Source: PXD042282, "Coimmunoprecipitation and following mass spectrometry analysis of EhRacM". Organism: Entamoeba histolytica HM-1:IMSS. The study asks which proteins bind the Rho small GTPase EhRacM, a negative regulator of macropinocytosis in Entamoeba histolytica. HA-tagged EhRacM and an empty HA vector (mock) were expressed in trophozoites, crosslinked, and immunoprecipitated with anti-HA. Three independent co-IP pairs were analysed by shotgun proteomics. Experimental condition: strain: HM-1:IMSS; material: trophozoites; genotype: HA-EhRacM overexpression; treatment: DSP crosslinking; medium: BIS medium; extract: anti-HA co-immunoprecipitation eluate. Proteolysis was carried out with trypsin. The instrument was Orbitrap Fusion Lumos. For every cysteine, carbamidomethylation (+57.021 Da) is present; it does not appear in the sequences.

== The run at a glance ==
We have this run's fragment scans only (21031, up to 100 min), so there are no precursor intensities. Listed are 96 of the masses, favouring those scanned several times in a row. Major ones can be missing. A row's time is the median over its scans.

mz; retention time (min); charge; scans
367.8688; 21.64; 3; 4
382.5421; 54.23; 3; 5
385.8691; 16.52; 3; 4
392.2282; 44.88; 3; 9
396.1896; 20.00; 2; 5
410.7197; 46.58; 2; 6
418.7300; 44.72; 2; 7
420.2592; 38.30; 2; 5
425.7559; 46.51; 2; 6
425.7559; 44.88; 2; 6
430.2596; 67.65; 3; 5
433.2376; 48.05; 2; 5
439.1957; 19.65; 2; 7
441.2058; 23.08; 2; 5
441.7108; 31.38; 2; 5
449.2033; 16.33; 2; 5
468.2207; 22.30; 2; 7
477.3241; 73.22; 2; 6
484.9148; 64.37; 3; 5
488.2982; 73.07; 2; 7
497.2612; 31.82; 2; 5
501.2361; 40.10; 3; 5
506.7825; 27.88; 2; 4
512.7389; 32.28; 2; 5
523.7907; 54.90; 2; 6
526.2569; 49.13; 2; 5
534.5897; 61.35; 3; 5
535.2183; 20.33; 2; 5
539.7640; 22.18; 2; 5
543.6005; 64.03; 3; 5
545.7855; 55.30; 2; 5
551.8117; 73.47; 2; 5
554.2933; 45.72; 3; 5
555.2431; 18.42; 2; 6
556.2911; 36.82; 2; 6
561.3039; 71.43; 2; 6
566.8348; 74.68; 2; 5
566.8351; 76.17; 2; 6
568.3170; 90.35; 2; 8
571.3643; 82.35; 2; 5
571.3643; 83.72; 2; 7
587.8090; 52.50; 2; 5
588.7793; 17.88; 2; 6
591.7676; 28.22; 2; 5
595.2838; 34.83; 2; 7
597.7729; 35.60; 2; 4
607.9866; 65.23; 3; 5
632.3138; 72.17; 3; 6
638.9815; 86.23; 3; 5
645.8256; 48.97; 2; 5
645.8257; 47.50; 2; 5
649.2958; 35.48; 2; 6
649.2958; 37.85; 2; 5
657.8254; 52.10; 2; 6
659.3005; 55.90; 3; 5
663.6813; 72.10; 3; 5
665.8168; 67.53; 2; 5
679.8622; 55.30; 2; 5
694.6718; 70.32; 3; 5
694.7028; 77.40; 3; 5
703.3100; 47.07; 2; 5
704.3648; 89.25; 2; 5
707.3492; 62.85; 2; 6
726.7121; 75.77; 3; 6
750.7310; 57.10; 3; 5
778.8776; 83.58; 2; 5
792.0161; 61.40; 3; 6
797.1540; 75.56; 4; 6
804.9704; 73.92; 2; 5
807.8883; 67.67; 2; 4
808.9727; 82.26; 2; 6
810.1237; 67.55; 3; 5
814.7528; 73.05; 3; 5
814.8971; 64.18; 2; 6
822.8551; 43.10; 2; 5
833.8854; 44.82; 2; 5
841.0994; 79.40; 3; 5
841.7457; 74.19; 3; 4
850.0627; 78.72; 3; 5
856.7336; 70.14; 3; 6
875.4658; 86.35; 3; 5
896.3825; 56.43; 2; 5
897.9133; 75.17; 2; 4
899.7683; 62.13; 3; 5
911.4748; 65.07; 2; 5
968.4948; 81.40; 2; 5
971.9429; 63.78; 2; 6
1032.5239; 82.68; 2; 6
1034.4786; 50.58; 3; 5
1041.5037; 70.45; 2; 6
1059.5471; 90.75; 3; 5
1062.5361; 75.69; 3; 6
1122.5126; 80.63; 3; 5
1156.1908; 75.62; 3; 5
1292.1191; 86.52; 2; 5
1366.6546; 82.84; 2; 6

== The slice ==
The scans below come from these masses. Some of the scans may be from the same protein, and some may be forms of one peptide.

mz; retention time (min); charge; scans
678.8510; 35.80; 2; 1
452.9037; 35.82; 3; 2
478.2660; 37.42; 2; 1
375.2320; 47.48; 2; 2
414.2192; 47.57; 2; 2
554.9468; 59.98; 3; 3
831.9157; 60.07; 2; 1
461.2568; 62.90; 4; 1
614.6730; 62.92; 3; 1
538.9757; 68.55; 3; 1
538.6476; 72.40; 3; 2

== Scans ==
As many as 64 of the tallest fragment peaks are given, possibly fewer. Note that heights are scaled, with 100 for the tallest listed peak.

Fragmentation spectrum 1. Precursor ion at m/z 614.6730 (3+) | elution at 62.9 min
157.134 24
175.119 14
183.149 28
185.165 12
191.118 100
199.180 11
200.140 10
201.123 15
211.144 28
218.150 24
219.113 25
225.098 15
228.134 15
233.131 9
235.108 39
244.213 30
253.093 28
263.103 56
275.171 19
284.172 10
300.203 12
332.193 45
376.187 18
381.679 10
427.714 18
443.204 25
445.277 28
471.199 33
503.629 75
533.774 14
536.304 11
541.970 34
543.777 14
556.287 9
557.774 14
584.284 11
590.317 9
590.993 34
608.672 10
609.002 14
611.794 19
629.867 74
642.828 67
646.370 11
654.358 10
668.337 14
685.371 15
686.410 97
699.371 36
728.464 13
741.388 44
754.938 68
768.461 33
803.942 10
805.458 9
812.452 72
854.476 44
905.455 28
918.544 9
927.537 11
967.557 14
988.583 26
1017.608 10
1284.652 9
Best match: AFDHINRPYLGILGGAK (prob. 0.99)
From: Phosphoglycerate kinase (EHI_188180, C4M192)
Labelled peaks:
y2 218.15
y3 275.17
y4 332.19
y5 445.28
y8 728.46
y10 988.58
y12^2 629.87
y13^2 686.41
y14^2 754.94
y14^3 503.63
y15^2 812.45
y15^3 541.97
y16^3 590.99
b2 219.11
b4 471.20
b5 584.28
b7^2 427.71
b9^2 557.77
b11 1284.65
b11^2 642.83
b12^2 699.37
y2-H2O 200.14
y2-NH3 201.12
a2 191.12
a4 443.20
a5 556.29
prec-H2O^3 608.67
prec-NH3^3 609.00
internal DH-CO 225.10
internal IN 228.13
internal FD-CO 235.11
internal DH 253.09
internal FD 263.10

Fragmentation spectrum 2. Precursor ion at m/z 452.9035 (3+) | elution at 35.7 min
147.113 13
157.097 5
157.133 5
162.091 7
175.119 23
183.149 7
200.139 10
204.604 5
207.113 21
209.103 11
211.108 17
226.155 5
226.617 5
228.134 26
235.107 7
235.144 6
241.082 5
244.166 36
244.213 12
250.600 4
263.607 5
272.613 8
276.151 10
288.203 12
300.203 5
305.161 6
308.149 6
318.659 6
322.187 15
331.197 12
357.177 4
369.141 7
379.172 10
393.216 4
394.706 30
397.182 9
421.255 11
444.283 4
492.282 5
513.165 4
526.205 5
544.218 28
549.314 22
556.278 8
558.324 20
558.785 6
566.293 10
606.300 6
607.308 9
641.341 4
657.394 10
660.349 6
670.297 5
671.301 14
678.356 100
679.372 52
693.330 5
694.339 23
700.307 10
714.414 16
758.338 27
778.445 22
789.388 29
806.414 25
Best match: AHSTM(ox)VGVNLSPK (prob. 0.99)
From: Phosphoglycerate kinase (EHI_188180, C4M192)
Labelled peaks:
y1 147.11
y2 244.17
y3 331.20
y4 444.28
y5 558.32
y6 657.39
y7 714.41
b2 209.10
b4 397.18
b5 544.22
b5^2 272.61
b7 700.31
y2-H2O 226.16
y3-H2O^2 157.10
y11-NH3^2 566.29
b4-H2O 379.17
b5-H2O 526.21
b5-H2O^2 263.61
Another precursor seems to contribute: VQEQVFR/2 at m/z 453.25, with y1 175.12, b2 228.13, y2 322.19, b3 357.18, y3 421.26, y4 549.31, y5 678.36, y6 806.41

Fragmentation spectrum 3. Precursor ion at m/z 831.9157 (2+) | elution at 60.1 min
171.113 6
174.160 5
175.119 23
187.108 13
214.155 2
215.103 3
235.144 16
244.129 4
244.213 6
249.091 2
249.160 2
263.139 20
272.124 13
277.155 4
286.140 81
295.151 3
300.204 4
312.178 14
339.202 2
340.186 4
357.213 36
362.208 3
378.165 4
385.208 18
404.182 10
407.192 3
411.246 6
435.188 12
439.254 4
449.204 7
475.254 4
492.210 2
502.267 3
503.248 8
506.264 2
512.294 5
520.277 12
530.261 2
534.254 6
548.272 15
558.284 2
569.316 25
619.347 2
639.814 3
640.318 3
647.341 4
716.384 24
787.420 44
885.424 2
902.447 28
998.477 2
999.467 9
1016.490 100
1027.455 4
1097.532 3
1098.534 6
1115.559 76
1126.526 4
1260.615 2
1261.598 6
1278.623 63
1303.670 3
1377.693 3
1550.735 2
Best match: LGDVYVNDAFGTVHR (prob. 0.99)
From: Phosphoglycerate kinase (EHI_188180, C4M192)
Labelled peaks:
y1 175.12
y2 312.18
y3 411.25
y4 512.29
y5 569.32
y6 716.38
y7 787.42
y8 902.45
y9 1016.49
y10 1115.56
y10^2 558.28
y11 1278.62
y11^2 639.81
y12 1377.69
b2 171.11
b3 286.14
b4 385.21
b5 548.27
b6 647.34
y2-NH3 295.15
y8-NH3 885.42
y9-H2O 998.48
y9-NH3 999.47
y10-NH3 1098.53
y11-H2O 1260.62
y11-NH3 1261.60
b5-H2O 530.26
a4 357.21
a5 520.28
a6 619.35
internal DV-CO 187.11
internal DV 215.10
internal VY-CO 235.14
internal VY 263.14
internal GDV 272.12
internal VYV 362.21
internal DVY 378.17
internal GDVY 435.19
internal YVND 492.21
y11^2 13C 640.32

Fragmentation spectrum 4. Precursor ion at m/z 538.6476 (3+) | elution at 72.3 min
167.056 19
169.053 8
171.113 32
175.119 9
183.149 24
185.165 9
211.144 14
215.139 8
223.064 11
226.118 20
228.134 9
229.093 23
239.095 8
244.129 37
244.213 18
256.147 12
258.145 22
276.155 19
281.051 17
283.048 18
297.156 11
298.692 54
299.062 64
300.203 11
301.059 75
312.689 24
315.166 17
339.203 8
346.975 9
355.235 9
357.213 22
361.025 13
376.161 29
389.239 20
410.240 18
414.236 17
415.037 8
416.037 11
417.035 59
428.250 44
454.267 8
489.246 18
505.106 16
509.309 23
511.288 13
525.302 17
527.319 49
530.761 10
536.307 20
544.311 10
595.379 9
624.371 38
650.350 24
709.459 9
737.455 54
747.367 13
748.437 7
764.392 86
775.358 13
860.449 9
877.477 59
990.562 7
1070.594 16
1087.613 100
Best match: VADKIPIINNFLEK (prob. 0.99)
From: Phosphoglycerate kinase (EHI_188180, C4M192)
Labelled peaks:
y2 276.16
y3 389.24
y4 536.31
y5 650.35
y6 764.39
y7 877.48
y8 990.56
y9 1087.61
y9^2 544.31
b2 171.11
b4 414.24
b5 527.32
b6 624.37
b6^2 312.69
b7 737.46
y6-NH3 747.37
y7-NH3 860.45
y9-NH3 1070.59
b5-H2O 509.31
a3 258.15
a7 709.46
internal IP-CO 183.15
internal IP 211.14
internal IN 228.13
internal NN 229.09
internal DK 244.13
internal ADK 315.17
internal DKI 357.21
internal NNF 376.16
internal ADKI 428.25
internal DKIP 454.27
internal INNF 489.25

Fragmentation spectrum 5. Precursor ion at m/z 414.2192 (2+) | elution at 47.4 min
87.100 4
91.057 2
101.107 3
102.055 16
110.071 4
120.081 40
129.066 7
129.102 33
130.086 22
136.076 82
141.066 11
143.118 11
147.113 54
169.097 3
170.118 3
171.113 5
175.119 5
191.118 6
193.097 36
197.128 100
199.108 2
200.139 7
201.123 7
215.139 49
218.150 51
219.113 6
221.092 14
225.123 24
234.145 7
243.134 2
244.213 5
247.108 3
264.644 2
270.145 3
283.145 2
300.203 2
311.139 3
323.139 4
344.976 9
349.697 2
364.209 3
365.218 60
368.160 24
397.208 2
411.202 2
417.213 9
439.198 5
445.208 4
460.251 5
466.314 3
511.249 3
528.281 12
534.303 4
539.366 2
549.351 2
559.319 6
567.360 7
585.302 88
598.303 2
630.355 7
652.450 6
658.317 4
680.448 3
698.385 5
Best match: ELGYFAK (prob. 0.99)
From: Phosphoglycerate kinase (EHI_188180, C4M192)
Labelled peaks:
y1 147.11
y2 218.15
y3 365.22
y4 528.28
y4^2 264.64
y5 585.30
y6 698.39
y6^2 349.70
b2 243.13
y1-H2O 129.10
y1-NH3 130.09
y2-H2O 200.14
y2-NH3 201.12
y4-NH3 511.25
b2-H2O 225.12
b4-H2O 445.21
a1 102.06
a2 215.14
internal LG-CO 143.12
internal LG 171.11
internal FA-CO 191.12
internal GY-CO 193.10
internal FA 219.11
internal GY 221.09
internal YF-CO 283.15
internal YF 311.14
internal GYF 368.16
internal GYFA 439.20
imm K 101.11
imm F 120.08
imm Y 136.08

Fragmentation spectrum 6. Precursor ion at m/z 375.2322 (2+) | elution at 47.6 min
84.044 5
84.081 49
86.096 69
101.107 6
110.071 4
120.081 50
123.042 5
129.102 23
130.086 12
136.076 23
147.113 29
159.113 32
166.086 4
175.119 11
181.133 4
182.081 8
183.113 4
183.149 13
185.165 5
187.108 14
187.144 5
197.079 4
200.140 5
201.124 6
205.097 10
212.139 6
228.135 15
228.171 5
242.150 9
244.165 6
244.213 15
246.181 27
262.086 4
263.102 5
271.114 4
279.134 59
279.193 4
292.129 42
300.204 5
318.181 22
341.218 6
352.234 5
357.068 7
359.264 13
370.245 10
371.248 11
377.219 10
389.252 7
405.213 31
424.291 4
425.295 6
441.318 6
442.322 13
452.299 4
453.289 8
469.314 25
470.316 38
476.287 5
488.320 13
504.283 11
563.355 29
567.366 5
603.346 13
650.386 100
Best match: VSGFLVK (prob. 0.98)
From: Phosphoglycerate kinase (EHI_188180, C4M192)
Labelled peaks:
y1 147.11
y2 246.18
y3 359.26
y5 563.36
y6 650.39
b2 187.11
b5 504.28
b6 603.35
y1-H2O 129.10
y1-NH3 130.09
y2-H2O 228.17
y4-H2O 488.32
a2 159.11
a5 476.29
internal SGF 292.13
internal GFL 318.18
internal SGFL 405.21
imm K-NH3 84.08
imm L/I 86.10
imm K 101.11
imm F 120.08

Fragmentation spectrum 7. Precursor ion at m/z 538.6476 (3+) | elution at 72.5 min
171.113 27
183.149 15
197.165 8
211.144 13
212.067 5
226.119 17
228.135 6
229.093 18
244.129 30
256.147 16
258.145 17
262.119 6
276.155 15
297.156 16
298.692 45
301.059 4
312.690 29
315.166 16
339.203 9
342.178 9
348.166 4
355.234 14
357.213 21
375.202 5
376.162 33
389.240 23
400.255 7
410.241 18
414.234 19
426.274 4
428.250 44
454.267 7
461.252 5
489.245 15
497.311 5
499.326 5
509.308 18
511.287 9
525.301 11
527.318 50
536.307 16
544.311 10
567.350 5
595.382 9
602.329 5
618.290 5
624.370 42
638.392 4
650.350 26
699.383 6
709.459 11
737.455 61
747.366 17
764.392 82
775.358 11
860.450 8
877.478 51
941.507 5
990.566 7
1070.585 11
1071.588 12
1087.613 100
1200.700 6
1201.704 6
The same precursor as scan 4 and at about the same time. Recurring here: scan 4's y3, y4, y5, y6, y7, y8, y9 and y9^2.
Best match: VADKIPIINNFLEK (prob. 0.99)
From: Phosphoglycerate kinase (EHI_188180, C4M192)
Labelled peaks:
y2 276.16
y3 389.24
y4 536.31
y5 650.35
y6 764.39
y7 877.48
y8 990.57
y9 1087.61
y9^2 544.31
y10 1200.70
b2 171.11
b4 414.23
b5 527.32
b6 624.37
b6^2 312.69
b7 737.46
y6-NH3 747.37
y7-NH3 860.45
y9-NH3 1070.59
b5-H2O 509.31
a3 258.15
a5 499.33
a7 709.46
internal IP-CO 183.15
internal IP 211.14
internal IN 228.14
internal NN 229.09
internal DK 244.13
internal NF 262.12
internal ADK 315.17
internal INN 342.18
internal DKI 357.21
internal NFL 375.20
internal NNF 376.16
internal ADKI 428.25
internal DKIP 454.27
internal INNF 489.25
internal PIINNF 699.38
y9-NH3 13C 1071.59
y10 13C 1201.70

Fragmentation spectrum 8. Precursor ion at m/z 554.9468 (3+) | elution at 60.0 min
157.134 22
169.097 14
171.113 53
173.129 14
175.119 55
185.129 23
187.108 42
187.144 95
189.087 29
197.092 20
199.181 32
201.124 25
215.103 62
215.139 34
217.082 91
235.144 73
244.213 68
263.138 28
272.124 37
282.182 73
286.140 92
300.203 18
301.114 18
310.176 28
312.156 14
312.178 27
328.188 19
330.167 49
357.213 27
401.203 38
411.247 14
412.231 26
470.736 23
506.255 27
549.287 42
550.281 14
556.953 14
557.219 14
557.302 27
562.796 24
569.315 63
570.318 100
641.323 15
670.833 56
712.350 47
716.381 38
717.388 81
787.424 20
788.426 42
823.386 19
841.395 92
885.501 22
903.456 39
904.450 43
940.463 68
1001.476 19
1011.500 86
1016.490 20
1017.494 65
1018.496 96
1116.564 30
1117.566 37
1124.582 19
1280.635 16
The same neutral mass as scan 3, at another charge and at about the same time. The peaks in common include scan 3's b3, y1, y2, y3, y5, y6, y7 and y9.
Best match: LGDVYVNDAFGTVHR (prob. 0.99)
From: Phosphoglycerate kinase (EHI_188180, C4M192)
Labelled peaks:
y1 175.12
y2 312.18
y3 411.25
y5 569.32
y6 716.38
y7 787.42
y9 1016.49
b2 171.11
b3 286.14

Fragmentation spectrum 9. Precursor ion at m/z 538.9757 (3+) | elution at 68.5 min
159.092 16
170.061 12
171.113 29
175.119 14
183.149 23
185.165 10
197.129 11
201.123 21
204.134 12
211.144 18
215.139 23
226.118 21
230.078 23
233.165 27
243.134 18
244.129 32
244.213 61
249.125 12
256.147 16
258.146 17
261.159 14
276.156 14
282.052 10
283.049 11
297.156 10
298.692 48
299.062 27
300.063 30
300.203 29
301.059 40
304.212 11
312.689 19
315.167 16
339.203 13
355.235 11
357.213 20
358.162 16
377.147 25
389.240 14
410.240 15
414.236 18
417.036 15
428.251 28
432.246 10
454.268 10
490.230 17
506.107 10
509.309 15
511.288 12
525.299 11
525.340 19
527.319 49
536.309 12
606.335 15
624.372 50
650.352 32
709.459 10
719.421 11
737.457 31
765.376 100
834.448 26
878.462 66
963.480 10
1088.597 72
Against scan 4, this peptide measures about 0.98 Da heavier. The peaks in common include scan 4's b5, b6, b6^2, b7, y2, y3, y4 and y5. Shifted by that mass: scan 4's y6 to 765.38, y7 to 878.46, y9 to 1088.60.
Best match: VADKIPIIN(deam)NFLEK (prob. 0.95)
From: Phosphoglycerate kinase (EHI_188180, C4M192)
Labelled peaks:
y2 276.16
y3 389.24
y4 536.31
y5 650.35
y6 765.38
y7 878.46
y9 1088.60
b2 171.11
b4 414.24
b5 527.32
b6 624.37
b6^2 312.69
b7 737.46
b5-H2O 509.31
a3 258.15
a7 709.46
internal ADK 315.17
internal DKI 357.21
internal N(deam)NF 377.15
internal ADKI 428.25
internal DKIP 454.27
internal IN(deam)NF 490.23

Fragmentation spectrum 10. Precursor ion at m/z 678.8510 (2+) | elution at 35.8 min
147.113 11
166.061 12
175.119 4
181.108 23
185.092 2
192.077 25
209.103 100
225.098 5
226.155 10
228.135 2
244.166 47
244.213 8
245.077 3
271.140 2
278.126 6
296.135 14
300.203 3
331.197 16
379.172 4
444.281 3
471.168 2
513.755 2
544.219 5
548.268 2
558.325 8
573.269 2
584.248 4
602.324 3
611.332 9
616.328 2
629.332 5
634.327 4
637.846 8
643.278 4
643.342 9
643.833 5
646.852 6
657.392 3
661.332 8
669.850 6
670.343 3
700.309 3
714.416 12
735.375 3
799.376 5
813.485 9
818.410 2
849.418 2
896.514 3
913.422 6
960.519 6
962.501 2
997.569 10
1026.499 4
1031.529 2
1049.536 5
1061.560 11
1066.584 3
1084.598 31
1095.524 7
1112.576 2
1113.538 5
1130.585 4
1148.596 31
Same neutral mass as scan 2, in a different charge state and at about the same time. Recurring here: scan 2's b7, y1, y2, y3, y4, y5, y6 and y7.
Best match: AHSTM(ox)VGVNLSPK (prob. 0.99)
From: Phosphoglycerate kinase (EHI_188180, C4M192)
Labelled peaks:
y1 147.11
y2 244.17
y3 331.20
y4 444.28
y5 558.33
y6 657.39
y7 714.42
y8 813.49
y9 960.52
y10 1061.56
y11 1148.60
b2 209.10
b3 296.14
b5 544.22
b7 700.31
b8 799.38
b9 913.42
b10 1026.50
b10^2 513.76
b11 1113.54
y2-H2O 226.16
y9-CH4SO 896.51
y10-CH4SO 997.57
y11-CH4SO 1084.60
y11-H2O 1130.59
y12-H2O^2 634.33
b3-H2O 278.13
b4-H2O 379.17
b8-CH4SO 735.38
b9-CH4SO 849.42
b10-CH4SO 962.50
b11-CH4SO 1049.54
b11-H2O 1095.52
b11-H2O^2 548.27
a2 181.11
prec-CH4SO^2 646.85
prec-H2O^2 669.85
prec-NH3^2 670.34
internal SP 185.09
internal HS 225.10
internal NL 228.14
internal GVN 271.14

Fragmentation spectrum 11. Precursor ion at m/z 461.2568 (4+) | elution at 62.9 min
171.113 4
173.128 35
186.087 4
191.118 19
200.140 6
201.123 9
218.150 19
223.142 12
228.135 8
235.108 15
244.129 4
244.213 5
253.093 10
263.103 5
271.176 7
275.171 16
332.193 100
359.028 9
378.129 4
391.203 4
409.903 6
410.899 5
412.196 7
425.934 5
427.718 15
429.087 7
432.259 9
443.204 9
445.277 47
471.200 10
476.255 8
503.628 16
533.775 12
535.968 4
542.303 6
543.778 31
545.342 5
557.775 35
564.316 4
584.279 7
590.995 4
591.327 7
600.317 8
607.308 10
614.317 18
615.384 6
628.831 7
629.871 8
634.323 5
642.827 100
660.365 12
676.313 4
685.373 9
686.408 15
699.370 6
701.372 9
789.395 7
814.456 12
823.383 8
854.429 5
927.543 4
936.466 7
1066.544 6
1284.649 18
Same neutral mass as scan 1, in a different charge state and at about the same time. Shared peaks include scan 1's y2, y3, y4, y5, y12^2, y13^2, y14^3 and y16^3.
Best match: AFDHINRPYLGILGGAK (prob. 0.99)
From: Phosphoglycerate kinase (EHI_188180, C4M192)
Labelled peaks:
y2 218.15
y3 275.17
y4 332.19
y5 445.28
y5^2 223.14
y7 615.38
y12^2 629.87
y13^2 686.41
y14^3 503.63
y16^3 591.00
b4 471.20
b5 584.28
b7 854.43
b7^2 427.72
b9^2 557.78
b10^2 614.32
b11 1284.65
b11^2 642.83
b12^2 699.37
y2-H2O 200.14
y2-NH3 201.12
a2 191.12
a4 443.20
internal LG 171.11
internal GGA 186.09
internal IN 228.14
internal FD-CO 235.11
internal DH 253.09
internal FD 263.10
y16^3 13C 591.33

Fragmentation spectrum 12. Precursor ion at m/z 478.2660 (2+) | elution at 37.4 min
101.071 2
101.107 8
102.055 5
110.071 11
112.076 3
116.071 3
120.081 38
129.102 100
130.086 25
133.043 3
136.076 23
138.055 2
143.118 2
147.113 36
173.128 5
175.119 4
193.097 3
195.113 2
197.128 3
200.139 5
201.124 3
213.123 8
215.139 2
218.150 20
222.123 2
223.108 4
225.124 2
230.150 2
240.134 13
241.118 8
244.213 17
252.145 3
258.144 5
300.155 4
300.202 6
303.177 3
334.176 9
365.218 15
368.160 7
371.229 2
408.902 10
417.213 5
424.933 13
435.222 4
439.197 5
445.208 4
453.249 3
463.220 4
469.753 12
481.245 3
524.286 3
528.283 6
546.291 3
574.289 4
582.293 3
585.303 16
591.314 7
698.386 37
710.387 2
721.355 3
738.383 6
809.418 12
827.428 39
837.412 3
Against scan 5, this peptide measures about 128.09 Da heavier. The peaks in common include that scan's y1, y2, y3, y4, y5 and y6. Shifted by that mass: that scan's b2 to 371.23 (b3 here).
Best match: KELGYFAK (prob. 0.99)
From: Phosphoglycerate kinase (EHI_188180, C4M192)
Labelled peaks:
y1 147.11
y2 218.15
y3 365.22
y4 528.28
y5 585.30
y6 698.39
y7 827.43
b2 258.14
b3 371.23
b5 591.31
b6 738.38
b7 809.42
y1-H2O 129.10
y1-NH3 130.09
y2-H2O 200.14
y2-NH3 201.12
b2-H2O 240.13
b2-NH3 241.12
b5-NH3 574.29
b6-NH3 721.36
a1 101.11
a2 230.15
a6 710.39
prec-NH3^2 469.75
internal ELG 300.16
internal LGY 334.18
internal GYF 368.16
internal GYFA 439.20
internal ELGY 463.22
internal LGYF 481.25
imm E 102.06
imm F 120.08
imm Y 136.08

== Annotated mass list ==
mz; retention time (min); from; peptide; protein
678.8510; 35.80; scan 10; AHSTM(ox)VGVNLSPK; Phosphoglycerate kinase (C4M192)
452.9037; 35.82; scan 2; AHSTM(ox)VGVNLSPK; Phosphoglycerate kinase (C4M192)
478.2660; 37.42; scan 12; KELGYFAK; Phosphoglycerate kinase (C4M192)
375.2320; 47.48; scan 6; VSGFLVK; Phosphoglycerate kinase (C4M192)
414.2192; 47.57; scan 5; ELGYFAK; Phosphoglycerate kinase (C4M192)
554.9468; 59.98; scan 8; LGDVYVNDAFGTVHR; Phosphoglycerate kinase (C4M192)
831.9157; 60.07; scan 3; LGDVYVNDAFGTVHR; Phosphoglycerate kinase (C4M192)
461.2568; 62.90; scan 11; AFDHINRPYLGILGGAK; Phosphoglycerate kinase (C4M192)
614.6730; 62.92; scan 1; AFDHINRPYLGILGGAK; Phosphoglycerate kinase (C4M192)
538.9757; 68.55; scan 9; VADKIPIIN(deam)NFLEK; Phosphoglycerate kinase (C4M192)
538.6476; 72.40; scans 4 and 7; VADKIPIINNFLEK; Phosphoglycerate kinase (C4M192)

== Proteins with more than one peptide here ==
- Scans 1, 2, 3, 4, 5, 6, 7, 8, 9, 10, 11 and 12: 7 peptides of Phosphoglycerate kinase (EHI_188180, C4M192). These scans cover residues 154-227 of its 415 residues.